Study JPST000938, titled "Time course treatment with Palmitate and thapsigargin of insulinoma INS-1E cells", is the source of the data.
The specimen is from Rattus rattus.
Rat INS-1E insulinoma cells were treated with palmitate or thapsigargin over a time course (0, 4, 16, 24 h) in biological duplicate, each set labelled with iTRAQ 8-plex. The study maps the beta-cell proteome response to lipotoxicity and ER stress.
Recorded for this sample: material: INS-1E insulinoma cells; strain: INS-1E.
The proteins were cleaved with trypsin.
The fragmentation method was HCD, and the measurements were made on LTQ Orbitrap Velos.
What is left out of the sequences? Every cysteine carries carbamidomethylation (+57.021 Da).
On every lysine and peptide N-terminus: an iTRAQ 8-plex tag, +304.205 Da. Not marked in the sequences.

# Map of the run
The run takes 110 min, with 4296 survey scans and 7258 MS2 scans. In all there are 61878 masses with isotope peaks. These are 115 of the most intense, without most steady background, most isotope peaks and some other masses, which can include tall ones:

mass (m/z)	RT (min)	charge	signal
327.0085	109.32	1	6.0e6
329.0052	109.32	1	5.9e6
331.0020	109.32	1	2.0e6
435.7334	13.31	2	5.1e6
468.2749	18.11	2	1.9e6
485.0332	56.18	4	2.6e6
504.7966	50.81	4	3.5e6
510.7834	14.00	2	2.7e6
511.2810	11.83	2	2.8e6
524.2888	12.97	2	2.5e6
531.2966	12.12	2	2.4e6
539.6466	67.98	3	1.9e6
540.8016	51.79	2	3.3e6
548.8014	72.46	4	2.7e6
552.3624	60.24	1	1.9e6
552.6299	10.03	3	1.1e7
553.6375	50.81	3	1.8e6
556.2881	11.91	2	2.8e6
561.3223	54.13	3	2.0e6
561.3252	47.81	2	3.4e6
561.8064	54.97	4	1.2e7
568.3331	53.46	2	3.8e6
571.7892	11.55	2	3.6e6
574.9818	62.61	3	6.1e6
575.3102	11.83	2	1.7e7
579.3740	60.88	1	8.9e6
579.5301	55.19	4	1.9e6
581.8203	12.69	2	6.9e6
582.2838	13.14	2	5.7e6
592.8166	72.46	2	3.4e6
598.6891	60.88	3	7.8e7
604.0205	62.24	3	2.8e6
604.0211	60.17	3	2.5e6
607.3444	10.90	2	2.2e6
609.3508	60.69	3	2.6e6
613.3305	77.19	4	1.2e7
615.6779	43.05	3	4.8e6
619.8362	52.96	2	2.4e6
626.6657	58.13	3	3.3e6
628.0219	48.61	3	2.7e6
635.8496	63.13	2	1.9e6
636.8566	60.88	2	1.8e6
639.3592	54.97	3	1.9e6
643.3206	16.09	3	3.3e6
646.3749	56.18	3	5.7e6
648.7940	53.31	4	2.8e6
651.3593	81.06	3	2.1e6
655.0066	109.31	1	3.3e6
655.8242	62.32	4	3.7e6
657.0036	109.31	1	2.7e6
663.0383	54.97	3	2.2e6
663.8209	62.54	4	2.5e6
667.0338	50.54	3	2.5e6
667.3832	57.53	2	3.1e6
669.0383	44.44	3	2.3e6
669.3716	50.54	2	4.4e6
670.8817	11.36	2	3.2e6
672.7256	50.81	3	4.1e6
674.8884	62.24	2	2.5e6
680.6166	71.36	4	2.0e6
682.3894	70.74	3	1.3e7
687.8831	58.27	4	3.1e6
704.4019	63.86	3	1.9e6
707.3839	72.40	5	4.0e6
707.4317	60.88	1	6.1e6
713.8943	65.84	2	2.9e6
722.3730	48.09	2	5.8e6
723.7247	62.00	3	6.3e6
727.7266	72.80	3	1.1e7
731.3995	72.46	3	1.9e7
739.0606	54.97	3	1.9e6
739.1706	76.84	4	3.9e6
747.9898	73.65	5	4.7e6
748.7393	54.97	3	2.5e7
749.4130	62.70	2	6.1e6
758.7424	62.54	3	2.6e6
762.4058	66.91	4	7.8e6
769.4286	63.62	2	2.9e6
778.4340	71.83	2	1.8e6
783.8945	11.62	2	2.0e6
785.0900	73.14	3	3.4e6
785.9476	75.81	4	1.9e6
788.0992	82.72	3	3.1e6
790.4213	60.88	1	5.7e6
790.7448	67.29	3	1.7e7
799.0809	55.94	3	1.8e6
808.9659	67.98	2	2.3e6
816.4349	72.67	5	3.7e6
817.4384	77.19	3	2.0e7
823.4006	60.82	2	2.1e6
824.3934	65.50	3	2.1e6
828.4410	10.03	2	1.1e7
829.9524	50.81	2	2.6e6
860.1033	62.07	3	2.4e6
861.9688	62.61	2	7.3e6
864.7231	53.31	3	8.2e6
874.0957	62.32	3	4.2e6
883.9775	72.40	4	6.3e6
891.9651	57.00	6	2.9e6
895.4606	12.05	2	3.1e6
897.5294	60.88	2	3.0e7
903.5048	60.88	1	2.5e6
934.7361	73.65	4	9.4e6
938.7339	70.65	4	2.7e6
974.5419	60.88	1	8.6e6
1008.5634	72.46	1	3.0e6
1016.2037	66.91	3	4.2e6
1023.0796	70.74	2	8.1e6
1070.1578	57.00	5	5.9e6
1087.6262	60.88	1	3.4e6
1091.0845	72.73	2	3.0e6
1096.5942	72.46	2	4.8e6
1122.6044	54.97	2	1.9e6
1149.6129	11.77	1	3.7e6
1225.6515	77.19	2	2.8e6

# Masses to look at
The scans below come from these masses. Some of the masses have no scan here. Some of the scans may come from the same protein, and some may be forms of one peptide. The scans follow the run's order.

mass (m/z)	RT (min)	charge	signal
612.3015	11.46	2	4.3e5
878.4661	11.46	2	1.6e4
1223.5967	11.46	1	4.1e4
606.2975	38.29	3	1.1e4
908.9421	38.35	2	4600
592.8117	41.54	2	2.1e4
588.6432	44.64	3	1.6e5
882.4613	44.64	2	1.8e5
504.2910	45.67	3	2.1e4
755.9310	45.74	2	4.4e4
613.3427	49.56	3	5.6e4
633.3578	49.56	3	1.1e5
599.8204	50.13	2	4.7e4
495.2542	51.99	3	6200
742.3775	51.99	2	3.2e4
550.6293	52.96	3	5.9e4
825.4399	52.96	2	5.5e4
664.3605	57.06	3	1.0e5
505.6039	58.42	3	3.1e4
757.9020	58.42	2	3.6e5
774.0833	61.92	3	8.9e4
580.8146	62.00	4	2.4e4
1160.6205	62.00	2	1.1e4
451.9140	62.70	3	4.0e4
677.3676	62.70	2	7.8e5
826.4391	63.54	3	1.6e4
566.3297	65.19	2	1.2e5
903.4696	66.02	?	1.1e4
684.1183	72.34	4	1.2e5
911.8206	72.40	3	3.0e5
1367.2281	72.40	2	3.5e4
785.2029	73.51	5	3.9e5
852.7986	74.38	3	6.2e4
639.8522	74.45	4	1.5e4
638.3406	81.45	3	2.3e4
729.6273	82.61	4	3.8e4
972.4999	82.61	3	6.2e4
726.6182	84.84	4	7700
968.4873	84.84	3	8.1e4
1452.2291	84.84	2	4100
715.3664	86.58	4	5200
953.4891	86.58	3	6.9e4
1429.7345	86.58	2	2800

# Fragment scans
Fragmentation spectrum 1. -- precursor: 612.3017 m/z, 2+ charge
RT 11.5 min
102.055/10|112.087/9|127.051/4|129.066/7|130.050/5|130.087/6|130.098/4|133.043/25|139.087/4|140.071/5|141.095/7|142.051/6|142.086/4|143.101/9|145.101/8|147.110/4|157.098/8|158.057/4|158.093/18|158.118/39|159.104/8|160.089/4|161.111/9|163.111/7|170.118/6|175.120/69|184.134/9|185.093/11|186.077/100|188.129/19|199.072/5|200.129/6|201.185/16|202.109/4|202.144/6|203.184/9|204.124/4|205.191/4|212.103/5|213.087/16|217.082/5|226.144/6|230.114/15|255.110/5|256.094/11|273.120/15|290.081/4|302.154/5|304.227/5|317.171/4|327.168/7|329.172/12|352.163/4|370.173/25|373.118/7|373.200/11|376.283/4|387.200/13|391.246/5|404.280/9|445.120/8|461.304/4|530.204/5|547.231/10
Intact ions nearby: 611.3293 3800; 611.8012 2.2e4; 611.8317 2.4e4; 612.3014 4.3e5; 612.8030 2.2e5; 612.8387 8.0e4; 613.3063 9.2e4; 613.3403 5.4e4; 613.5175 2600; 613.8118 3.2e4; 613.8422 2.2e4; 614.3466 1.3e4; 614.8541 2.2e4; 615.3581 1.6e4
Suggested sequence: VGSECPDR
How sure: 90%
Annotated peaks: 175.120 -> y(1)+ | 387.200 -> y(3)+ | 547.231 -> y(4)+ | 404.280 -> b(1)+ | 461.304 -> b(2)+ | 158.093 -> y(1)-NH3+ | 273.120 -> y(2)-NH3+ | 370.173 -> y(3)-NH3+ | 530.204 -> y(4)-NH3+ | 376.283 -> a(1)+ | 373.118 -> int(CPD) | 102.055 -> E immonium | 112.087 -> R-NH3 immonium | 133.043 -> C(cam) immonium

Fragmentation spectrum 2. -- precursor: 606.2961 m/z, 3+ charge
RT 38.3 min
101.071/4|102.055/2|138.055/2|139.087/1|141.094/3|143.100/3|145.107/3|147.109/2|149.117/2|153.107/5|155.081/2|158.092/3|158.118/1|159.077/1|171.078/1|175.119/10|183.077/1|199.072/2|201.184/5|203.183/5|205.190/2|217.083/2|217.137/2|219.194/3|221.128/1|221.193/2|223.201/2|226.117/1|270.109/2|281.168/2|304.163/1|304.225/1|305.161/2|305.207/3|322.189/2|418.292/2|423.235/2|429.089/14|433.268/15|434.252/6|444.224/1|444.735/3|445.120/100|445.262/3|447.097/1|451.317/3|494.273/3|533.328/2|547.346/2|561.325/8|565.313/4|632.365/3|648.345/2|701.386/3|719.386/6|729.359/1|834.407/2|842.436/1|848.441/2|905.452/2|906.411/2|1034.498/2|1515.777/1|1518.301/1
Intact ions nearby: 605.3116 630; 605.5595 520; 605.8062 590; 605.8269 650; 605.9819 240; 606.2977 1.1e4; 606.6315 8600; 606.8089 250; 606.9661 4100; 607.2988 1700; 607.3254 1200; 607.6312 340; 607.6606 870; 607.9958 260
Suggested sequence: QQASEADAM(ox)AATFR
How sure: 99%
Annotated peaks: 175.119 -> y(1)+ | 322.189 -> y(2)+ | 423.235 -> y(3)+ | 494.273 -> y(4)+ | 565.313 -> y(5)+ | 433.268 -> b(1)+ | 561.325 -> b(2)+ | 632.365 -> b(3)+ | 719.386 -> b(4)+ | 848.441 -> b(5)+ | 1034.498 -> b(7)+ | 158.092 -> y(1)-NH3+ | 305.161 -> y(2)-NH3+ | 648.345 -> y(6)-CH4SO+ | 834.407 -> y(8)-CH4SO+ | 905.452 -> y(9)-CH4SO+ | 701.386 -> b(4)-H2O+ | 533.328 -> a(2)+ | 101.071 -> Q immonium | 102.055 -> E immonium

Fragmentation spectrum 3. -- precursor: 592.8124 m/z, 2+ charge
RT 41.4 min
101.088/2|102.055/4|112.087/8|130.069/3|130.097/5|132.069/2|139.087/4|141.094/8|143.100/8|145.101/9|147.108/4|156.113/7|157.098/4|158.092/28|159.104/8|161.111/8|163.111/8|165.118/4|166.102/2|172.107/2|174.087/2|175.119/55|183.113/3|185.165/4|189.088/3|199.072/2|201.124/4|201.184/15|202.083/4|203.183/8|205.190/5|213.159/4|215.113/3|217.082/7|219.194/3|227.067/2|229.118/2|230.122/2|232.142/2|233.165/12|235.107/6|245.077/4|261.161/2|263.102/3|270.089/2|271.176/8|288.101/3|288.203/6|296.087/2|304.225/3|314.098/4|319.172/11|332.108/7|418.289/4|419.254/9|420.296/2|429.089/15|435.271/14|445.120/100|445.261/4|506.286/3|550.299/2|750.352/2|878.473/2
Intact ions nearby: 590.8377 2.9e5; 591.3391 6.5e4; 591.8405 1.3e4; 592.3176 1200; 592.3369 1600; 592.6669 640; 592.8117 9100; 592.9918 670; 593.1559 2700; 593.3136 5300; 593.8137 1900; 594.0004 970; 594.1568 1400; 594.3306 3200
Suggested sequence: NSEDFLR
How sure: 95%
Annotated peaks: 175.119 -> y(1)+ | 288.203 -> y(2)+ | 435.271 -> y(3)+ | 550.299 -> y(4)+ | 419.254 -> b(1)+ | 506.286 -> b(2)+ | 750.352 -> b(4)+ | 158.092 -> y(1)-NH3+ | 271.176 -> y(2)-NH3+ | 314.098 -> int(SED-H2O) | 332.108 -> int(SED) | 102.055 -> E immonium | 112.087 -> R-NH3 immonium

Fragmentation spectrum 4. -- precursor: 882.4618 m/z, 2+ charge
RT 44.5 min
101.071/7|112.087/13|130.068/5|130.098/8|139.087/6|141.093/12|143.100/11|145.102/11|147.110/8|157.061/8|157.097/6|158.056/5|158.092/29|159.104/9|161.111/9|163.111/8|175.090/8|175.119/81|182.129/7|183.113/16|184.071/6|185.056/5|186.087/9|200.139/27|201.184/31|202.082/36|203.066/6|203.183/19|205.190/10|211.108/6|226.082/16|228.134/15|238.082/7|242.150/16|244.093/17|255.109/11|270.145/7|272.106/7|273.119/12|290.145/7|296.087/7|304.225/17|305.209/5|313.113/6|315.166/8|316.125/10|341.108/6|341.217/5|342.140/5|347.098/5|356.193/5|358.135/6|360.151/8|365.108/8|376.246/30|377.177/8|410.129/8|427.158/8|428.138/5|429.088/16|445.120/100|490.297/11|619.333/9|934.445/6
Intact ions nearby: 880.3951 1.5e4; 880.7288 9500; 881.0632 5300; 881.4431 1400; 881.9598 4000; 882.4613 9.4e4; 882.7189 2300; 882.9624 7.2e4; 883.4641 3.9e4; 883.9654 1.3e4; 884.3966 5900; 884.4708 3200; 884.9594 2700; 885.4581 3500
Suggested sequence: ANENSNIQVLSDR
How sure: 99%
Annotated peaks: 175.119 -> y(1)+ | 290.145 -> y(2)+ | 377.177 -> y(3)+ | 376.246 -> b(1)+ | 490.297 -> b(2)+ | 619.333 -> b(3)+ | 934.445 -> b(6)+ | 158.092 -> y(1)-NH3+ | 273.119 -> y(2)-NH3+ | 360.151 -> y(3)-NH3+ | 315.166 -> int(SNI) | 316.125 -> int(NSN) | 341.217 -> int(IQV) | 356.193 -> int(NIQ) | 358.135 -> int(NEN) | 101.071 -> Q immonium | 112.087 -> R-NH3 immonium | 305.209 -> whole tag

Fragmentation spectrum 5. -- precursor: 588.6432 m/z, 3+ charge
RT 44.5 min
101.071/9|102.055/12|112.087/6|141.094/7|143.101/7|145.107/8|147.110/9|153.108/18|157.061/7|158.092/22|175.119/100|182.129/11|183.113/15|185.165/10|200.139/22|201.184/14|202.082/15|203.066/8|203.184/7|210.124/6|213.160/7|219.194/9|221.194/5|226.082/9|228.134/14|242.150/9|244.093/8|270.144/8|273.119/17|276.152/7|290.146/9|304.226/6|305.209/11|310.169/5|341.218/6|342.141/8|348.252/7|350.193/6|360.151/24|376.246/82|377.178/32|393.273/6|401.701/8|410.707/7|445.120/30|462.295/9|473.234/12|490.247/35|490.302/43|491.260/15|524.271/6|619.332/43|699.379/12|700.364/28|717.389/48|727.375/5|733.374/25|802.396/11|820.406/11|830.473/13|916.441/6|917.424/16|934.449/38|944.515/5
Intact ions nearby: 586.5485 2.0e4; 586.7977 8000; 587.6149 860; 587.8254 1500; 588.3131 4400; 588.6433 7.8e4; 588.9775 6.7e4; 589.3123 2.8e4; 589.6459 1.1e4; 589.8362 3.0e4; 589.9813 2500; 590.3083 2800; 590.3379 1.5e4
The same neutral mass as scan 4, at another charge and at about the same time. Shared peaks include scan 4's b(1)+, b(2)+, b(3)+, b(6)+, y(1)+, y(2)+ and y(3)+.
Suggested sequence: ANENSNIQVLSDR
How sure: 99%
Annotated peaks: 175.119 -> y(1)+ | 290.146 -> y(2)+ | 377.178 -> y(3)+ | 717.389 -> y(6)+ | 830.473 -> y(7)+ | 944.515 -> y(8)+ | 376.246 -> b(1)+ | 490.302 -> b(2)+ | 619.332 -> b(3)+ | 733.374 -> b(4)+ | 820.406 -> b(5)+ | 934.449 -> b(6)+ | 158.092 -> y(1)-NH3+ | 273.119 -> y(2)-NH3+ | 360.151 -> y(3)-NH3+ | 473.234 -> y(4)-NH3+ | 699.379 -> y(6)-H2O+ | 700.364 -> y(6)-NH3+ | 350.193 -> y(6)-H2O++ | 802.396 -> b(5)-H2O+ | 916.441 -> b(6)-H2O+ | 917.424 -> b(6)-NH3+ | 348.252 -> a(1)+ | 462.295 -> a(2)+ | 185.165 -> int(VL-CO) | 200.139 -> int(NI-CO) | 202.082 -> int(NS) | 203.066 -> int(SD) | 213.160 -> int(VL) | 226.082 -> int(NE-H2O) | 228.134 -> int(NI) | 242.150 -> int(IQ) | 244.093 -> int(NE) | 341.218 -> int(IQV) | 101.071 -> Q immonium | 102.055 -> E immonium | 112.087 -> R-NH3 immonium | 305.209 -> whole tag

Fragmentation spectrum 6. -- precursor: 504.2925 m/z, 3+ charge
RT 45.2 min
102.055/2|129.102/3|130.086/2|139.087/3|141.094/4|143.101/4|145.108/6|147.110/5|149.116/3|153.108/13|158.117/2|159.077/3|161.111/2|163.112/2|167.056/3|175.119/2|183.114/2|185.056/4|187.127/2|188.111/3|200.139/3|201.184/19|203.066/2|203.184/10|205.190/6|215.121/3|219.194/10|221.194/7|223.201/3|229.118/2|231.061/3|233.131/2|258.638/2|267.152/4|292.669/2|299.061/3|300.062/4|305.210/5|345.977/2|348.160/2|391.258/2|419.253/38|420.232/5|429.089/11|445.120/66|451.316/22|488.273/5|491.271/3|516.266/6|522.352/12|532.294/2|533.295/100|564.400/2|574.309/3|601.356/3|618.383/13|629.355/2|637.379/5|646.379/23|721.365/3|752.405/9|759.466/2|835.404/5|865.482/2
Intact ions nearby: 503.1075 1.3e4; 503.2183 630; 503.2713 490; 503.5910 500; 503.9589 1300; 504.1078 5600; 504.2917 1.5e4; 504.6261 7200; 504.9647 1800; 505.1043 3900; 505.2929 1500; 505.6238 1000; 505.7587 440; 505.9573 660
Suggested sequence: NNLIDDAK
How sure: 99%
Annotated peaks: 451.316 -> y(1)+ | 522.352 -> y(2)+ | 637.379 -> y(3)+ | 752.405 -> y(4)+ | 865.482 -> y(5)+ | 419.253 -> b(1)+ | 533.295 -> b(2)+ | 646.379 -> b(3)+ | 759.466 -> b(4)+ | 516.266 -> b(2)-NH3+ | 629.355 -> b(3)-NH3+ | 391.258 -> a(1)+ | 618.383 -> a(3)+ | 203.066 -> int(DD-CO) | 229.118 -> int(ID) | 231.061 -> int(DD) | 305.210 -> whole tag

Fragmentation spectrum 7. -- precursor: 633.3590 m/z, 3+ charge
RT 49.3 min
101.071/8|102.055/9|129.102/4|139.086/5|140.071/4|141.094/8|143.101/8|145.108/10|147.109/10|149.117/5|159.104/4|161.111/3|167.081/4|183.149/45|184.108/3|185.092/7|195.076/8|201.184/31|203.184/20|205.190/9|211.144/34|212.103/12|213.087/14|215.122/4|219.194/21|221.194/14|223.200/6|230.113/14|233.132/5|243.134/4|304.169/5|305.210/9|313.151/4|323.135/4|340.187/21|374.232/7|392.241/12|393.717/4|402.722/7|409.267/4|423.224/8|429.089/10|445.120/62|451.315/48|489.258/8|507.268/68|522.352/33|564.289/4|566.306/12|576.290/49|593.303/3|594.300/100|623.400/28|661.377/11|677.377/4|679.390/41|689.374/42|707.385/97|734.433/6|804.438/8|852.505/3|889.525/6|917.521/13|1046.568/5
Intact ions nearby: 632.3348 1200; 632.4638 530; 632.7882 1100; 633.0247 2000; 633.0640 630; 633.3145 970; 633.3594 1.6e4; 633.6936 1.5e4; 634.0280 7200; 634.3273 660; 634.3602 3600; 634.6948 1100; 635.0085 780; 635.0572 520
Suggested sequence: SDSLPLETQTAK
How sure: 99%
Annotated peaks: 451.315 -> y(1)+ | 522.352 -> y(2)+ | 623.400 -> y(3)+ | 852.505 -> y(5)+ | 392.241 -> b(1)+ | 507.268 -> b(2)+ | 594.300 -> b(3)+ | 707.385 -> b(4)+ | 804.438 -> b(5)+ | 917.521 -> b(6)+ | 1046.568 -> b(7)+ | 734.433 -> y(4)-NH3+ | 489.258 -> b(2)-H2O+ | 576.290 -> b(3)-H2O+ | 689.374 -> b(4)-H2O+ | 566.306 -> a(3)+ | 679.390 -> a(4)+ | 889.525 -> a(6)+ | 183.149 -> int(LP-CO) | 211.144 -> int(LP) | 212.103 -> int(TQ-H2O) | 230.113 -> int(TQ) | 243.134 -> int(LE) | 340.187 -> int(PLE) | 101.071 -> Q immonium | 102.055 -> E immonium | 305.210 -> whole tag

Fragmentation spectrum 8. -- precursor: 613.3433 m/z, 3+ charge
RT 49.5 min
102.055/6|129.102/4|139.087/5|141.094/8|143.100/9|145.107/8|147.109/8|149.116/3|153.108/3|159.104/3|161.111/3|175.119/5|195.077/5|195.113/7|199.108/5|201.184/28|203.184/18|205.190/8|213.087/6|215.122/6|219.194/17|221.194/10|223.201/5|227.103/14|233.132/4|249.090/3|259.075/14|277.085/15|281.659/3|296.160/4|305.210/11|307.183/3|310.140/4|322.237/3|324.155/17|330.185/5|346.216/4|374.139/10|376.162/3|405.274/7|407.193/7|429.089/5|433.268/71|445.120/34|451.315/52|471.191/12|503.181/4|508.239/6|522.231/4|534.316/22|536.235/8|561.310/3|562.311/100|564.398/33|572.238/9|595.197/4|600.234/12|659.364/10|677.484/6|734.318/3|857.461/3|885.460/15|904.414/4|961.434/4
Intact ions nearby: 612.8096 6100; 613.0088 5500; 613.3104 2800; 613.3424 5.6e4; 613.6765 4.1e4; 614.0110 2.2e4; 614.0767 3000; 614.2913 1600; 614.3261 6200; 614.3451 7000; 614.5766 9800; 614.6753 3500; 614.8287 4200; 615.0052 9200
Suggested sequence: QEPPEM(ox)ELLK
How sure: 99%
Annotated peaks: 451.315 -> y(1)+ | 564.398 -> y(2)+ | 677.484 -> y(3)+ | 433.268 -> b(1)+ | 562.311 -> b(2)+ | 659.364 -> b(3)+ | 885.460 -> b(5)+ | 405.274 -> a(1)+ | 534.316 -> a(2)+ | 857.461 -> a(5)+ | 195.113 -> int(PP) | 199.108 -> int(EP-CO) | 227.103 -> int(EP) | 249.090 -> int(EM(ox)-CO) | 259.075 -> int(EM(ox)-H2O) | 277.085 -> int(EM(ox)) | 324.155 -> int(EPP) | 374.139 -> int(PEM(ox)) | 471.191 -> int(PPEM(ox)) | 503.181 -> int(PEM(ox)E) | 600.234 -> int(PPEM(ox)E) | 102.055 -> E immonium | 305.210 -> whole tag

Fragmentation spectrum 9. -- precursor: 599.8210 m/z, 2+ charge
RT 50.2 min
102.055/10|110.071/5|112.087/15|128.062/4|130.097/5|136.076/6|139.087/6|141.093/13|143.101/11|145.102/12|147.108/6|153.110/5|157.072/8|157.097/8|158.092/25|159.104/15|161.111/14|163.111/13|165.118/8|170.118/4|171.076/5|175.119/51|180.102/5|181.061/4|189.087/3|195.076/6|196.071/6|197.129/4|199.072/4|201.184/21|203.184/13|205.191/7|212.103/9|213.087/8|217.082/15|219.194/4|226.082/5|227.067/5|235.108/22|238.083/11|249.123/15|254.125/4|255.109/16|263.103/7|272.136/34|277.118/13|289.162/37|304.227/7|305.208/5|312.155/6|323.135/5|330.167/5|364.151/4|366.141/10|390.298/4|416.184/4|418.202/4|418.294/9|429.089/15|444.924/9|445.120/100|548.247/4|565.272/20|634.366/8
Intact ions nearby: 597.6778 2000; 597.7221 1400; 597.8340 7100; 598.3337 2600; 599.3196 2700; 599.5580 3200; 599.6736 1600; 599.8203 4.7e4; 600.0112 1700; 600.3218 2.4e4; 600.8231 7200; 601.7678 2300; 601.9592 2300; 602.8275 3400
Suggested sequence: ITDFENR
How sure: 99%
Annotated peaks: 175.119 -> y(1)+ | 289.162 -> y(2)+ | 418.202 -> y(3)+ | 565.272 -> y(4)+ | 418.294 -> b(1)+ | 634.366 -> b(3)+ | 158.092 -> y(1)-NH3+ | 272.136 -> y(2)-NH3+ | 548.247 -> y(4)-NH3+ | 390.298 -> a(1)+ | 364.151 -> int(TDF) | 102.055 -> E immonium | 112.087 -> R-NH3 immonium | 305.208 -> whole tag

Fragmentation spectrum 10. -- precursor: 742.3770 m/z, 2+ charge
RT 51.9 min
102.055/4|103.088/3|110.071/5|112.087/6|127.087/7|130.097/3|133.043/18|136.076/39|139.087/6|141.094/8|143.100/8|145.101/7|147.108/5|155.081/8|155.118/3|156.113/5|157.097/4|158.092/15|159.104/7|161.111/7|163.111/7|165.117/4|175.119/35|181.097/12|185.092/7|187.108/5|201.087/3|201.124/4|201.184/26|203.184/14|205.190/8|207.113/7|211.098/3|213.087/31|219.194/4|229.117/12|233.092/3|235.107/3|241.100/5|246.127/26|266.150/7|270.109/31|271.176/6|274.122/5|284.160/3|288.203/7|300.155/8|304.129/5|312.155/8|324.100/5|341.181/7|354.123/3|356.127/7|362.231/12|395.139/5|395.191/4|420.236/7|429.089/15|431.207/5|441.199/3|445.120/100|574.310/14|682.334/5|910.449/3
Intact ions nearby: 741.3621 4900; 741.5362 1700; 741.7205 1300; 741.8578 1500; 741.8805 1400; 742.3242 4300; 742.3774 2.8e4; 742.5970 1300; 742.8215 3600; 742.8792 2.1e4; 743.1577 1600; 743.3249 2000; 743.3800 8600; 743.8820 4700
Suggested sequence: GPDVEAYCLR
How sure: 99%
Annotated peaks: 175.119 -> y(1)+ | 288.203 -> y(2)+ | 682.334 -> y(5)+ | 910.449 -> y(7)+ | 362.231 -> b(1)+ | 574.310 -> b(3)+ | 158.092 -> y(1)-NH3+ | 271.176 -> y(2)-NH3+ | 431.207 -> y(3)-NH3+ | 300.155 -> int(VEA) | 312.155 -> int(PDV) | 395.139 -> int(AYC) | 441.199 -> int(PDVE) | 102.055 -> E immonium | 112.087 -> R-NH3 immonium | 133.043 -> C(cam) immonium | 136.076 -> Y immonium

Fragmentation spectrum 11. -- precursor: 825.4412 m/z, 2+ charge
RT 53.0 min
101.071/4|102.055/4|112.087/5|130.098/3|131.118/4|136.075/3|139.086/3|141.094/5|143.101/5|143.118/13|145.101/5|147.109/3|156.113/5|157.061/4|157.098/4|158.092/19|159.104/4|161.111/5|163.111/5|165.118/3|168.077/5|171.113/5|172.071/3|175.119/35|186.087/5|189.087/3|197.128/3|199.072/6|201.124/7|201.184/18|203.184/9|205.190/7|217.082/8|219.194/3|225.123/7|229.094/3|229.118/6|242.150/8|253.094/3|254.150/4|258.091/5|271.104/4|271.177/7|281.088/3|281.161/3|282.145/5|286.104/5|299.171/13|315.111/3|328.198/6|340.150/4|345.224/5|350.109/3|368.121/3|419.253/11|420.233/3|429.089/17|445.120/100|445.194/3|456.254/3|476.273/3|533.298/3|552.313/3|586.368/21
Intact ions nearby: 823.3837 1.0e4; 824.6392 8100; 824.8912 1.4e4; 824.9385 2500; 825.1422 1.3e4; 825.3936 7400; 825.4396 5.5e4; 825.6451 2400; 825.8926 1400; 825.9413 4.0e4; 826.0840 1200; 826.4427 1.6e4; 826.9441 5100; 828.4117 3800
Suggested sequence: NGGSSELDLQGIR
How sure: 99%
Annotated peaks: 175.119 -> y(1)+ | 345.224 -> y(3)+ | 586.368 -> y(5)+ | 419.253 -> b(1)+ | 476.273 -> b(2)+ | 533.298 -> b(3)+ | 158.092 -> y(1)-NH3+ | 271.177 -> y(2)-NH3+ | 328.198 -> y(3)-NH3+ | 456.254 -> y(4)-NH3+ | 299.171 -> int(LQG) | 445.194 -> int(SELD) | 101.071 -> Q immonium | 102.055 -> E immonium | 112.087 -> R-NH3 immonium

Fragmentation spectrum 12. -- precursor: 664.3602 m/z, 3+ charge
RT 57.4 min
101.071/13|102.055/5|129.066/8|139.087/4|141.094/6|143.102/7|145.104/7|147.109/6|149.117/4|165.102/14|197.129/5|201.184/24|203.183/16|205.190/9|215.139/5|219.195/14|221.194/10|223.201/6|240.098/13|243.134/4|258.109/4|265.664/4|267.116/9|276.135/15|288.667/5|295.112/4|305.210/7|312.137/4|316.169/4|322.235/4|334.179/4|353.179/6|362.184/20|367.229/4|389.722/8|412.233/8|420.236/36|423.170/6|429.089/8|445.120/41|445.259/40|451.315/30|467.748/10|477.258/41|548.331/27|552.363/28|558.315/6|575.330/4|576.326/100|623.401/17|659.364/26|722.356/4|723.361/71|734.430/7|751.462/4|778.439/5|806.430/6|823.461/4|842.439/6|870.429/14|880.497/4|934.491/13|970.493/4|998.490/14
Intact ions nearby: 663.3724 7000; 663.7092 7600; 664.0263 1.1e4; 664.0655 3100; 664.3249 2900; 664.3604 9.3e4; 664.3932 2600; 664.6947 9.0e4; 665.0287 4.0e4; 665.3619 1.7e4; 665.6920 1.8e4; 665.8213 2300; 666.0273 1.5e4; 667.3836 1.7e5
Suggested sequence: DGVM(ox)FQIEQATK
How sure: 99%
Annotated peaks: 451.315 -> y(1)+ | 552.363 -> y(2)+ | 623.401 -> y(3)+ | 751.462 -> y(4)+ | 880.497 -> y(5)+ | 420.236 -> b(1)+ | 477.258 -> b(2)+ | 576.326 -> b(3)+ | 723.361 -> b(4)+ | 870.429 -> b(5)+ | 998.490 -> b(6)+ | 734.430 -> y(4)-NH3+ | 367.229 -> y(4)-H2O++ | 558.315 -> b(3)-H2O+ | 659.364 -> b(4)-CH4SO+ | 806.430 -> b(5)-CH4SO+ | 934.491 -> b(6)-CH4SO+ | 548.331 -> a(3)+ | 842.439 -> a(5)+ | 970.493 -> a(6)+ | 215.139 -> int(IE-CO) | 240.098 -> int(EQ-H2O) | 243.134 -> int(IE) | 258.109 -> int(EQ) | 267.116 -> int(M(ox)F-CO) | 276.135 -> int(FQ) | 295.112 -> int(M(ox)F) | 423.170 -> int(M(ox)FQ) | 101.071 -> Q immonium | 102.055 -> E immonium | 305.210 -> whole tag

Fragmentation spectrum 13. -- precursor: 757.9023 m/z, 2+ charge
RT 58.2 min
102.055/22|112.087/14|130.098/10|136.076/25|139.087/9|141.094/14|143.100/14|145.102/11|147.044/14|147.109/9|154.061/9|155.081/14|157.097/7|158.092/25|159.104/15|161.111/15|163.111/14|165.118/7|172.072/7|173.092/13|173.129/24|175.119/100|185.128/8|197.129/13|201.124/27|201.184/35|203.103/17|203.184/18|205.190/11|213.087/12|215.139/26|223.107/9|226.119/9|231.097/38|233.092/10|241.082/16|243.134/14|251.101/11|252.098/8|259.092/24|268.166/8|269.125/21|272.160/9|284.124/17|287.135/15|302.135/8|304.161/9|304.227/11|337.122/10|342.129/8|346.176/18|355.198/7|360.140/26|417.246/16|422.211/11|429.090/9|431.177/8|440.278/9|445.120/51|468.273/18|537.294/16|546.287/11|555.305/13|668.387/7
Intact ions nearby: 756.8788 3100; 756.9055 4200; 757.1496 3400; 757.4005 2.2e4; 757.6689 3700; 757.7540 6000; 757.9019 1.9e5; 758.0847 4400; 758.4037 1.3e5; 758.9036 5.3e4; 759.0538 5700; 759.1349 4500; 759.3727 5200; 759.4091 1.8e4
Suggested sequence: YSLATEEIER
How sure: 99%
Annotated peaks: 175.119 -> y(1)+ | 304.161 -> y(2)+ | 417.246 -> y(3)+ | 546.287 -> y(4)+ | 468.273 -> b(1)+ | 555.305 -> b(2)+ | 668.387 -> b(3)+ | 158.092 -> y(1)-NH3+ | 287.135 -> y(2)-NH3+ | 537.294 -> b(2)-H2O+ | 440.278 -> a(1)+ | 272.160 -> int(SLA) | 284.124 -> int(ATE-H2O) | 302.135 -> int(ATE) | 342.129 -> int(TEE-H2O) | 360.140 -> int(TEE) | 431.177 -> int(ATEE) | 102.055 -> E immonium | 112.087 -> R-NH3 immonium | 136.076 -> Y immonium

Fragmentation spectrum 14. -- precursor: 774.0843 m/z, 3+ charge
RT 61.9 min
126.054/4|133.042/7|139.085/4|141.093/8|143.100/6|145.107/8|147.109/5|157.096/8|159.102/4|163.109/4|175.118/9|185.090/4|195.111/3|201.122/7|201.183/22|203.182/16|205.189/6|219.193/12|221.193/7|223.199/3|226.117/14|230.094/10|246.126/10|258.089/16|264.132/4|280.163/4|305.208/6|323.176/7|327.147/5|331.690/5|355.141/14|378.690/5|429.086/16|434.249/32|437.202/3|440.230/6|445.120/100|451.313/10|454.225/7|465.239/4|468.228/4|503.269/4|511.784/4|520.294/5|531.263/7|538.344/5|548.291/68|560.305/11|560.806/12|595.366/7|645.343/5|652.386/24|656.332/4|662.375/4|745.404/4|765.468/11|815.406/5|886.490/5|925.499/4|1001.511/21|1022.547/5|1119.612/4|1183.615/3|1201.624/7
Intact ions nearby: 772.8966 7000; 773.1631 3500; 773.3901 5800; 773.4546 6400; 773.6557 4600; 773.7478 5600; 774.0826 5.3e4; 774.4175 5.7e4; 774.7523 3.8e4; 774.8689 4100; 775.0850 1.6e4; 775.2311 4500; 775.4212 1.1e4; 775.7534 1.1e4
Suggested sequence: ENPQLDISPPCLGGSK
How sure: 99%
Annotated peaks: 451.313 -> y(1)+ | 538.344 -> y(2)+ | 595.366 -> y(3)+ | 652.386 -> y(4)+ | 765.468 -> y(5)+ | 925.499 -> y(6)+ | 1022.547 -> y(7)+ | 511.784 -> y(7)++ | 1119.612 -> y(8)+ | 560.305 -> y(8)++ | 434.249 -> b(1)+ | 548.291 -> b(2)+ | 645.343 -> b(3)+ | 886.490 -> b(5)+ | 1001.511 -> b(6)+ | 1201.624 -> b(8)+ | 503.269 -> y(7)-NH3++ | 531.263 -> b(2)-NH3+ | 1183.615 -> b(8)-H2O+ | 520.294 -> a(2)+ | 355.141 -> int(PPC) | 454.225 -> int(PQLD) | 468.228 -> int(PPCL) | 133.042 -> C(cam) immonium | 305.208 -> whole tag | 560.806 -> y(8)++ iso1

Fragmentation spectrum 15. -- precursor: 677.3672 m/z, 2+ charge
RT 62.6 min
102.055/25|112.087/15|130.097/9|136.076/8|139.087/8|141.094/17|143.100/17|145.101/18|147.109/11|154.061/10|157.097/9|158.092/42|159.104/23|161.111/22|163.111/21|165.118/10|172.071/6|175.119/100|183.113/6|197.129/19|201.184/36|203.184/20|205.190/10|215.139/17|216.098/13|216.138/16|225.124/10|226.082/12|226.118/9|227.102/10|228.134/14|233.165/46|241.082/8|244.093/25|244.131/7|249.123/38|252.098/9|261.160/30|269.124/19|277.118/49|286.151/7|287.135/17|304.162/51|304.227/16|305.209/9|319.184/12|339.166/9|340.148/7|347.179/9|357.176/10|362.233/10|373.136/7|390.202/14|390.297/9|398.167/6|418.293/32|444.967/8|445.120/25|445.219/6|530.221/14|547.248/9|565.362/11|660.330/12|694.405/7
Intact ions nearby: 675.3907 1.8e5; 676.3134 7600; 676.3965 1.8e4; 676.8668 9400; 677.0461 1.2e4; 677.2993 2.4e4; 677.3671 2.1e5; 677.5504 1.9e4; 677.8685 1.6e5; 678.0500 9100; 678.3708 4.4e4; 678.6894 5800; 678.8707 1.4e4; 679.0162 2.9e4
Suggested sequence: IFEINEER
How sure: 99%
Annotated peaks: 175.119 -> y(1)+ | 304.162 -> y(2)+ | 547.248 -> y(4)+ | 660.330 -> y(5)+ | 418.293 -> b(1)+ | 565.362 -> b(2)+ | 694.405 -> b(3)+ | 158.092 -> y(1)-NH3+ | 286.151 -> y(2)-H2O+ | 287.135 -> y(2)-NH3+ | 530.221 -> y(4)-NH3+ | 390.297 -> a(1)+ | 339.166 -> int(EIN-H2O) | 357.176 -> int(EIN) | 373.136 -> int(NEE) | 390.202 -> int(FEI) | 102.055 -> E immonium | 112.087 -> R-NH3 immonium | 305.209 -> whole tag

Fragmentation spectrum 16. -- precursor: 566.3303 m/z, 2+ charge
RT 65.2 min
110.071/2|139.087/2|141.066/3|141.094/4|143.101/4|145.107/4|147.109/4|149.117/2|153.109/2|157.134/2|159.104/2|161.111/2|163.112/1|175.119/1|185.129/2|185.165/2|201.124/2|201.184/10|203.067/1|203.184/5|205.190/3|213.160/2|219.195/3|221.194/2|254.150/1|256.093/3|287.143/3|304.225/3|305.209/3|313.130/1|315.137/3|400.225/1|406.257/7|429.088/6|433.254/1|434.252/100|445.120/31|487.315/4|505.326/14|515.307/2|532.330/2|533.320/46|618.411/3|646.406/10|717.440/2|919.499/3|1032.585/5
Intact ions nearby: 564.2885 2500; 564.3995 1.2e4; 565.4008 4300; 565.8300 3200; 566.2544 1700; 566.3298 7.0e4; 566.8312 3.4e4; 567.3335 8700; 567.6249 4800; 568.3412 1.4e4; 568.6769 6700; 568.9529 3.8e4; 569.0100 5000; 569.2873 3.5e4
Suggested sequence: no reliable match

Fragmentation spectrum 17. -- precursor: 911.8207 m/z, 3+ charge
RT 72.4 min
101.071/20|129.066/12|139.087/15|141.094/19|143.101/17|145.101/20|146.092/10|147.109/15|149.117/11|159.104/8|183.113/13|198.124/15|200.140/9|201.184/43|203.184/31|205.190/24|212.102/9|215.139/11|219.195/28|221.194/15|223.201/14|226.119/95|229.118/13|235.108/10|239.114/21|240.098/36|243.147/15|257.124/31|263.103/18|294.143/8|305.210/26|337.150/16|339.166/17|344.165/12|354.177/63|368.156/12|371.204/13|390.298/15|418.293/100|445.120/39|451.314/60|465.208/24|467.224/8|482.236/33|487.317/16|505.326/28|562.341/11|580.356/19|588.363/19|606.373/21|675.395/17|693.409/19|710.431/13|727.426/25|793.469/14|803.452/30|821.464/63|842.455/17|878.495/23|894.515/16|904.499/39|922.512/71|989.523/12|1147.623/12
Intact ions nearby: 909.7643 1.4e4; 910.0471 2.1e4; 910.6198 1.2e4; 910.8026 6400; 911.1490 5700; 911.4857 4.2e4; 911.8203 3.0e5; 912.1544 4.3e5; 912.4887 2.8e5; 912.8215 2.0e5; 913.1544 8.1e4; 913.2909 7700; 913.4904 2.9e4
Suggested sequence: LSTSQTPQQQVELFDFEK
How sure: 99%
Annotated peaks: 451.314 -> y(1)+ | 580.356 -> y(2)+ | 727.426 -> y(3)+ | 842.455 -> y(4)+ | 989.523 -> y(5)+ | 418.293 -> b(1)+ | 505.326 -> b(2)+ | 606.373 -> b(3)+ | 693.409 -> b(4)+ | 821.464 -> b(5)+ | 922.512 -> b(6)+ | 1147.623 -> b(8)+ | 562.341 -> y(2)-H2O+ | 487.317 -> b(2)-H2O+ | 588.363 -> b(3)-H2O+ | 675.395 -> b(4)-H2O+ | 803.452 -> b(5)-H2O+ | 904.499 -> b(6)-H2O+ | 390.298 -> a(1)+ | 793.469 -> a(5)+ | 894.515 -> a(6)+ | 354.177 -> int(PQQ) | 482.236 -> int(PQQQ) | 101.071 -> Q immonium | 305.210 -> whole tag

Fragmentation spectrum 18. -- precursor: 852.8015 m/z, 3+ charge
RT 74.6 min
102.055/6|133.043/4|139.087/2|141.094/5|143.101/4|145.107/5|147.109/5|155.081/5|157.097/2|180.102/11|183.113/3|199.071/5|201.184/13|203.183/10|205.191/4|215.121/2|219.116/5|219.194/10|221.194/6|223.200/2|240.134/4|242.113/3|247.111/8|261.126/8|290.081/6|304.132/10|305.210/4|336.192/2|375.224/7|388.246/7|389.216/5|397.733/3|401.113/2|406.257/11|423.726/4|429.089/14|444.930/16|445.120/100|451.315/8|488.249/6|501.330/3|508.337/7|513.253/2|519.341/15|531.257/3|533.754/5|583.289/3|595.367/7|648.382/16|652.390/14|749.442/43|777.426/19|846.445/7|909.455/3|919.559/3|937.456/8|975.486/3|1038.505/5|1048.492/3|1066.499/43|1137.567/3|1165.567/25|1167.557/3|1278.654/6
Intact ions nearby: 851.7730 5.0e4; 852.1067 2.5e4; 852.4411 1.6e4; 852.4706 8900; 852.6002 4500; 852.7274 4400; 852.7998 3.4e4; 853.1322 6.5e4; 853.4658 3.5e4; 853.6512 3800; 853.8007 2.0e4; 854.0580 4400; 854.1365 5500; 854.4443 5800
Suggested sequence: TIEECEVILM(ox)VGLPGSGK
How sure: 99%
Annotated peaks: 451.315 -> y(1)+ | 508.337 -> y(2)+ | 595.367 -> y(3)+ | 652.390 -> y(4)+ | 749.442 -> y(5)+ | 375.224 -> y(5)++ | 406.257 -> b(1)+ | 519.341 -> b(2)+ | 648.382 -> b(3)+ | 777.426 -> b(4)+ | 937.456 -> b(5)+ | 1066.499 -> b(6)+ | 1165.567 -> b(7)+ | 1278.654 -> b(8)+ | 501.330 -> b(2)-H2O+ | 1048.492 -> b(6)-H2O+ | 909.455 -> a(5)+ | 1038.505 -> a(6)+ | 1137.567 -> a(7)+ | 155.081 -> int(PG) | 157.097 -> int(VG) | 219.116 -> int(M(ox)V-CO) | 242.113 -> int(PGS) | 247.111 -> int(M(ox)V) | 261.126 -> int(LM(ox)) | 290.081 -> int(EC) | 304.132 -> int(M(ox)VG) | 102.055 -> E immonium | 133.043 -> C(cam) immonium | 305.210 -> whole tag

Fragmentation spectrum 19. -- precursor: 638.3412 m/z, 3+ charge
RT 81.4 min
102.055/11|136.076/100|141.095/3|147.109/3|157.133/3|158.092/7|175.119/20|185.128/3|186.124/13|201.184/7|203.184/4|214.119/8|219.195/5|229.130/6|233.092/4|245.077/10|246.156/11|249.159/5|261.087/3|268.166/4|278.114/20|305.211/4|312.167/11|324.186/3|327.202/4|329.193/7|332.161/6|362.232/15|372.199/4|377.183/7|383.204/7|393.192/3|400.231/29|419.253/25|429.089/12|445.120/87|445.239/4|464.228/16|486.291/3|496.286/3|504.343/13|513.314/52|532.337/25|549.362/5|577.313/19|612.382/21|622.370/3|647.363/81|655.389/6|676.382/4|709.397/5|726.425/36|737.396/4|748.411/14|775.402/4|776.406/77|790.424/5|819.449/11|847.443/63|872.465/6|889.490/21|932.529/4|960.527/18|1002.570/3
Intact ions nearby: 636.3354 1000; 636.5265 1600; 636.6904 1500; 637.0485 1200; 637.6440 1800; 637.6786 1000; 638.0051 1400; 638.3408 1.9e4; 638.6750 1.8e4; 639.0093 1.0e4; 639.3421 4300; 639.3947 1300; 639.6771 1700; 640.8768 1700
Suggested sequence: GGLDEALYNVIAM(ox)AR
How sure: 99%
Annotated peaks: 175.119 -> y(1)+ | 246.156 -> y(2)+ | 393.192 -> y(3)+ | 464.228 -> y(4)+ | 577.313 -> y(5)+ | 676.382 -> y(6)+ | 790.424 -> y(7)+ | 362.232 -> b(1)+ | 419.253 -> b(2)+ | 532.337 -> b(3)+ | 647.363 -> b(4)+ | 776.406 -> b(5)+ | 847.443 -> b(6)+ | 960.527 -> b(7)+ | 158.092 -> y(1)-NH3+ | 229.130 -> y(2)-NH3+ | 329.193 -> y(3)-CH4SO+ | 400.231 -> y(4)-CH4SO+ | 513.314 -> y(5)-CH4SO+ | 612.382 -> y(6)-CH4SO+ | 726.425 -> y(7)-CH4SO+ | 889.490 -> y(8)-CH4SO+ | 1002.570 -> y(9)-CH4SO+ | 504.343 -> a(3)+ | 748.411 -> a(5)+ | 819.449 -> a(6)+ | 932.529 -> a(7)+ | 157.133 -> int(AL-CO) | 185.128 -> int(AL) | 186.124 -> int(NV-CO) | 214.119 -> int(NV) | 245.077 -> int(DE) | 278.114 -> int(YN) | 327.202 -> int(NVI) | 332.161 -> int(IAM(ox)) | 377.183 -> int(YNV) | 102.055 -> E immonium | 136.076 -> Y immonium | 305.211 -> whole tag

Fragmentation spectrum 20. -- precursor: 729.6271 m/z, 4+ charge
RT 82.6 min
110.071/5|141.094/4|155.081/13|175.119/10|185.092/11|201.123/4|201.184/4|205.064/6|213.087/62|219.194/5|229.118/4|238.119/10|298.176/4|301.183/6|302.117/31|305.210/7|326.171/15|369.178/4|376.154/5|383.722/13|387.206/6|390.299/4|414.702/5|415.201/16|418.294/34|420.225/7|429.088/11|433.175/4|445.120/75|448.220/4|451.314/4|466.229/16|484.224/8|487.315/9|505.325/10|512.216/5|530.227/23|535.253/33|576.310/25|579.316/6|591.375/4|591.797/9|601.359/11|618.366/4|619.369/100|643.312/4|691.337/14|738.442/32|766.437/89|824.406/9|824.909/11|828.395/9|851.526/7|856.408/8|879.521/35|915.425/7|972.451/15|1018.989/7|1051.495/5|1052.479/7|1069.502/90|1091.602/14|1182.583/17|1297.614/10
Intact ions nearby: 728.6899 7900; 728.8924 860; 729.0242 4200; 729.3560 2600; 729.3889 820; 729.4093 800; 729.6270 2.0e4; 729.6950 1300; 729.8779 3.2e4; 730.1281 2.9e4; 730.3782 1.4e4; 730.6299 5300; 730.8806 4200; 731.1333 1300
Suggested sequence: LSNFLPDLPGM(ox)IDLPGSHDNSSLR
How sure: 98%
Annotated peaks: 175.119 -> y(1)+ | 576.310 -> y(5)+ | 691.337 -> y(6)+ | 828.395 -> y(7)+ | 414.702 -> y(7)++ | 915.425 -> y(8)+ | 972.451 -> y(9)+ | 1069.502 -> y(10)+ | 535.253 -> y(10)++ | 1182.583 -> y(11)+ | 591.797 -> y(11)++ | 1297.614 -> y(12)+ | 856.408 -> y(16)++ | 1018.989 -> y(19)++ | 418.294 -> b(1)+ | 505.325 -> b(2)+ | 619.369 -> b(3)+ | 766.437 -> b(4)+ | 879.521 -> b(5)+ | 1091.602 -> b(7)+ | 1051.495 -> y(10)-H2O+ | 1052.479 -> y(10)-NH3+ | 824.406 -> y(16)-CH4SO++ | 487.315 -> b(2)-H2O+ | 601.359 -> b(3)-H2O+ | 390.299 -> a(1)+ | 591.375 -> a(3)+ | 738.442 -> a(4)+ | 851.526 -> a(5)+ | 155.081 -> int(PG) | 185.092 -> int(PD-CO) | 201.123 -> int(SL) | 205.064 -> int(GM(ox)) | 213.087 -> int(PD) | 229.118 -> int(DL) | 302.117 -> int(PGM(ox)) | 326.171 -> int(LPD) | 376.154 -> int(M(ox)ID) | 415.201 -> int(LPGM(ox)) | 433.175 -> int(GM(ox)ID) | 530.227 -> int(PGM(ox)ID) | 643.312 -> int(PGM(ox)IDL) | 110.071 -> H immonium | 305.210 -> whole tag | 824.909 -> y(16)-CH4SO++ iso1

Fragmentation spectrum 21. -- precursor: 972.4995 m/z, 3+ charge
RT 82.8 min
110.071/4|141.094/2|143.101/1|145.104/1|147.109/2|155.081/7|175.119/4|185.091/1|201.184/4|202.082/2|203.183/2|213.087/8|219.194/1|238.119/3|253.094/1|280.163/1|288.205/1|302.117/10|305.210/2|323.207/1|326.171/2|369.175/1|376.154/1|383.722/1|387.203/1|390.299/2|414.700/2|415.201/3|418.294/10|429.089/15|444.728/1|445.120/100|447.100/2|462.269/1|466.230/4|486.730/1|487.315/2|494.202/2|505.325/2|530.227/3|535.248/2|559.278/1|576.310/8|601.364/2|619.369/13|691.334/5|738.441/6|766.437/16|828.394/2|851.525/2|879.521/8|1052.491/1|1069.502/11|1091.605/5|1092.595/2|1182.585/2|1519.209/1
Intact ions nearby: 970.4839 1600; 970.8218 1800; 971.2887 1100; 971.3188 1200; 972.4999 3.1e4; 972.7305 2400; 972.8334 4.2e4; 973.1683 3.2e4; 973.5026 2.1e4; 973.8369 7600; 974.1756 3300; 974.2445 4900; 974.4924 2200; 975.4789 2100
The same neutral mass as scan 20, in a different charge state and at about the same time. The peaks in common include that scan's y(1)+, y(5)+, y(6)+, y(7)+, y(7)++, y(10)+, y(10)++ and y(11)+.
Suggested sequence: LSNFLPDLPGM(ox)IDLPGSHDNSSLR
How sure: 98%
Annotated peaks: 175.119 -> y(1)+ | 288.205 -> y(2)+ | 462.269 -> y(4)+ | 576.310 -> y(5)+ | 691.334 -> y(6)+ | 828.394 -> y(7)+ | 414.700 -> y(7)++ | 486.730 -> y(9)++ | 1069.502 -> y(10)+ | 535.248 -> y(10)++ | 1182.585 -> y(11)+ | 418.294 -> b(1)+ | 505.325 -> b(2)+ | 619.369 -> b(3)+ | 766.437 -> b(4)+ | 879.521 -> b(5)+ | 1091.605 -> b(7)+ | 559.278 -> y(5)-NH3+ | 1052.491 -> y(10)-NH3+ | 487.315 -> b(2)-H2O+ | 601.364 -> b(3)-H2O+ | 390.299 -> a(1)+ | 738.441 -> a(4)+ | 851.525 -> a(5)+ | 302.117 -> int(PGM(ox)) | 326.171 -> int(LPD) | 376.154 -> int(M(ox)ID) | 415.201 -> int(LPGM(ox)) | 494.202 -> int(PGSHD) | 530.227 -> int(PGM(ox)ID) | 110.071 -> H immonium | 305.210 -> whole tag | 1092.595 -> b(7)+ iso1

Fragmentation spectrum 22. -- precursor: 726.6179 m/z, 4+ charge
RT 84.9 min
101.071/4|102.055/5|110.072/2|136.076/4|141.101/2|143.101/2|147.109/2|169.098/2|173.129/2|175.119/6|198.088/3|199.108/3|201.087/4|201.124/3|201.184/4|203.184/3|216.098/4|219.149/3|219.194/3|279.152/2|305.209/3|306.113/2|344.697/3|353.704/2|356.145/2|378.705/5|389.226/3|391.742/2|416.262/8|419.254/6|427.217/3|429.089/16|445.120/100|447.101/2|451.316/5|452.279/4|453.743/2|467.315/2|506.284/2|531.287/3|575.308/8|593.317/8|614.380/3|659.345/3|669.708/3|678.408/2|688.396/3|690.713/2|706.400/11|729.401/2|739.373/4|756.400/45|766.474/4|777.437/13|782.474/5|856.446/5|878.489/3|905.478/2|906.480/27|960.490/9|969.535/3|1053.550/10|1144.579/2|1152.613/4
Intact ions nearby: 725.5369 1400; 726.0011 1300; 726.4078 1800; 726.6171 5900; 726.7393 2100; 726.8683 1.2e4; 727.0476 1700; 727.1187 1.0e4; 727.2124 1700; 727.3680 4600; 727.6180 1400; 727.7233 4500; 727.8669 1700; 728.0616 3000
Suggested sequence: NSSLAEFVQSLSQTM(ox)GFPQDQIR
How sure: 99%
Annotated peaks: 175.119 -> y(1)+ | 416.262 -> y(3)+ | 531.287 -> y(4)+ | 659.345 -> y(5)+ | 756.400 -> y(6)+ | 378.705 -> y(6)++ | 960.490 -> y(8)+ | 419.254 -> b(1)+ | 506.284 -> b(2)+ | 593.317 -> b(3)+ | 706.400 -> b(4)+ | 777.437 -> b(5)+ | 906.480 -> b(6)+ | 1053.550 -> b(7)+ | 1152.613 -> b(8)+ | 739.373 -> y(6)-NH3+ | 1144.579 -> y(10)-CH4SO+ | 575.308 -> b(3)-H2O+ | 688.396 -> b(4)-H2O+ | 678.408 -> a(4)+ | 878.489 -> a(6)+ | 173.129 -> int(SL-CO) | 198.088 -> int(QS-H2O) | 201.087 -> int(AE) | 201.124 -> int(SL) | 216.098 -> int(QS) | 306.113 -> int(TM(ox)G) | 101.071 -> Q immonium | 102.055 -> E immonium | 305.209 -> whole tag

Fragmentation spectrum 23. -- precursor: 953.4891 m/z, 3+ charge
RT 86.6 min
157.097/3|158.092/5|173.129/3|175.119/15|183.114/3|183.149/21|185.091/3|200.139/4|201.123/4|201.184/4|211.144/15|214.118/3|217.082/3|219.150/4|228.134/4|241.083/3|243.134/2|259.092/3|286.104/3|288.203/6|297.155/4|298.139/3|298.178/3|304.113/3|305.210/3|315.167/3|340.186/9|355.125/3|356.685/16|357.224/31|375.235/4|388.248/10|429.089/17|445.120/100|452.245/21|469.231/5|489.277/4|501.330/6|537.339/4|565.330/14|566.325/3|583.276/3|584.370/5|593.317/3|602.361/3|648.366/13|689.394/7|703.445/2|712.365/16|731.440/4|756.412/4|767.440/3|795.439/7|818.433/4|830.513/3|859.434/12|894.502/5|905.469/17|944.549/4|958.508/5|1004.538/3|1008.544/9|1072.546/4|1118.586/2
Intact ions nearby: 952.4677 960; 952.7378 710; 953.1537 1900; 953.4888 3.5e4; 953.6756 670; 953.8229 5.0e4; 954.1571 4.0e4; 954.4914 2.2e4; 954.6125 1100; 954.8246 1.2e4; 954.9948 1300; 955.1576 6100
Suggested sequence: M(ox)LM(ox)FVNISPLEENVSESLNSLR
How sure: 99%
Annotated peaks: 175.119 -> y(1)+ | 288.203 -> y(2)+ | 375.235 -> y(3)+ | 489.277 -> y(4)+ | 602.361 -> y(5)+ | 689.394 -> y(6)+ | 818.433 -> y(7)+ | 905.469 -> y(8)+ | 1004.538 -> y(9)+ | 1118.586 -> y(10)+ | 452.245 -> b(1)+ | 565.330 -> b(2)+ | 712.365 -> b(3)+ | 859.434 -> b(4)+ | 958.508 -> b(5)+ | 1072.546 -> b(6)+ | 158.092 -> y(1)-NH3+ | 357.224 -> y(3)-H2O+ | 501.330 -> b(2)-CH4SO+ | 648.366 -> b(3)-CH4SO+ | 795.439 -> b(4)-CH4SO+ | 894.502 -> b(5)-CH4SO+ | 1008.544 -> b(6)-CH4SO+ | 537.339 -> a(2)+ | 286.104 -> int(SES-H2O) | 297.155 -> int(NIS-H2O) | 298.178 -> int(ISP) | 304.113 -> int(SES) | 315.167 -> int(NIS) | 340.186 -> int(PLE) | 469.231 -> int(PLEE) | 583.276 -> int(PLEEN) | 305.210 -> whole tag | 566.325 -> b(2)+ iso1

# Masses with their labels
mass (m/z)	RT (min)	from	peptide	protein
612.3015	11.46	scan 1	VGSECPDR	Pabpc4
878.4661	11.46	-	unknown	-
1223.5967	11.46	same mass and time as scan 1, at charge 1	VGSECPDR	Pabpc4
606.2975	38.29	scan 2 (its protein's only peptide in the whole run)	QQASEADAM(ox)AATFR	Galt (rests on one peptide)
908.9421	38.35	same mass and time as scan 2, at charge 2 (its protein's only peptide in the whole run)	QQASEADAM(ox)AATFR	Galt (rests on one peptide)
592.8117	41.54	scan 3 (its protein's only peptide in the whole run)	NSEDFLR	TBC domain-containing protein kinase-like protein (A6HVT6) (rests on one peptide)
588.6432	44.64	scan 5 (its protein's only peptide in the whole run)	ANENSNIQVLSDR	Fip1l1 (rests on one peptide)
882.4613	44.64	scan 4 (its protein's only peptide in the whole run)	ANENSNIQVLSDR	Fip1l1 (rests on one peptide)
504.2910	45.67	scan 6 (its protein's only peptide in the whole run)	NNLIDDAK	Nudt7 (rests on one peptide)
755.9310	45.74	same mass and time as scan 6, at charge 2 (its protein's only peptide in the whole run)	NNLIDDAK	Nudt7 (rests on one peptide)
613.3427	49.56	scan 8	QEPPEM(ox)ELLK	Trappc8
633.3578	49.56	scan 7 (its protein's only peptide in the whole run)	SDSLPLETQTAK	Crybg3 (rests on one peptide)
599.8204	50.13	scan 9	ITDFENR	Usp7
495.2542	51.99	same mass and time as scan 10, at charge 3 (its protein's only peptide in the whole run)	GPDVEAYCLR	Tmem9b (rests on one peptide)
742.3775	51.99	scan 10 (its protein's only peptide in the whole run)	GPDVEAYCLR	Tmem9b (rests on one peptide)
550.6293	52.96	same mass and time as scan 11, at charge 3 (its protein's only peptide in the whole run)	NGGSSELDLQGIR	Cnpy2 (rests on one peptide)
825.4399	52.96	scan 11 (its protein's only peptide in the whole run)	NGGSSELDLQGIR	Cnpy2 (rests on one peptide)
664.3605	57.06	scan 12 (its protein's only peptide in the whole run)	DGVM(ox)FQIEQATK	Epdr1 (rests on one peptide)
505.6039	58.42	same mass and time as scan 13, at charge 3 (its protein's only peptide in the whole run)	YSLATEEIER	Tbc1d9b (rests on one peptide)
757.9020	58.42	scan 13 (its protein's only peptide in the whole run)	YSLATEEIER	Tbc1d9b (rests on one peptide)
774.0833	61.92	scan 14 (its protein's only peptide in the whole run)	ENPQLDISPPCLGGSK	Bola1 (rests on one peptide)
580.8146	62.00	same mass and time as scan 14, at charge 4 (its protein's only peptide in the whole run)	ENPQLDISPPCLGGSK	Bola1 (rests on one peptide)
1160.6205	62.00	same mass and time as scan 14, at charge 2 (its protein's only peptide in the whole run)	ENPQLDISPPCLGGSK	Bola1 (rests on one peptide)
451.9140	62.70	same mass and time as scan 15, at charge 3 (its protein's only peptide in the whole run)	IFEINEER	Mia2 (rests on one peptide)
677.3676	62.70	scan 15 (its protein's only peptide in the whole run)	IFEINEER	Mia2 (rests on one peptide)
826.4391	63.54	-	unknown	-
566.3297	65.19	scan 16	unknown	-
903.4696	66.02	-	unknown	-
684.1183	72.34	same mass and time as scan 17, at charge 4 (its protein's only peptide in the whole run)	LSTSQTPQQQVELFDFEK	Cpt1a (rests on one peptide)
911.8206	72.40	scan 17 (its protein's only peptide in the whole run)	LSTSQTPQQQVELFDFEK	Cpt1a (rests on one peptide)
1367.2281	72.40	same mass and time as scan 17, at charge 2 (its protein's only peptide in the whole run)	LSTSQTPQQQVELFDFEK	Cpt1a (rests on one peptide)
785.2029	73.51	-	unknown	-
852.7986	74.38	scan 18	TIEECEVILM(ox)VGLPGSGK	Hnrnpul2
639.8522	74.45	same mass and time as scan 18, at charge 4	TIEECEVILM(ox)VGLPGSGK	Hnrnpul2
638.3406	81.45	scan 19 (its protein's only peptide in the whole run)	GGLDEALYNVIAM(ox)AR	Secisbp2l (rests on one peptide)
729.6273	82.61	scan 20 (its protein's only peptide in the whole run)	LSNFLPDLPGM(ox)IDLPGSHDNSSLR	Med19 (rests on one peptide)
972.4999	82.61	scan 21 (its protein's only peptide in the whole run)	LSNFLPDLPGM(ox)IDLPGSHDNSSLR	Med19 (rests on one peptide)
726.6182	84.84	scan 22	NSSLAEFVQSLSQTM(ox)GFPQDQIR	Usp7
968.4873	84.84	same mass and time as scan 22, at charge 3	NSSLAEFVQSLSQTM(ox)GFPQDQIR	Usp7
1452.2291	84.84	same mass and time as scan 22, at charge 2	NSSLAEFVQSLSQTM(ox)GFPQDQIR	Usp7
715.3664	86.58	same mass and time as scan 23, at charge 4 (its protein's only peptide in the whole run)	M(ox)LM(ox)FVNISPLEENVSESLNSLR	Kifc1 (rests on one peptide)
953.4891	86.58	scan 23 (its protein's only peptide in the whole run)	M(ox)LM(ox)FVNISPLEENVSESLNSLR	Kifc1 (rests on one peptide)
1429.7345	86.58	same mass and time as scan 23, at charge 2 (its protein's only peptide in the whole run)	M(ox)LM(ox)FVNISPLEENVSESLNSLR	Kifc1 (rests on one peptide)

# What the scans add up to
- Scans 9 and 22: 2 peptides of Ubiquitin carboxyl-terminal hydrolase 7 (Usp7, Q4VSI4, Rattus norvegicus). These scans cover residues 600-622 and 886-892 of its 1103 residues.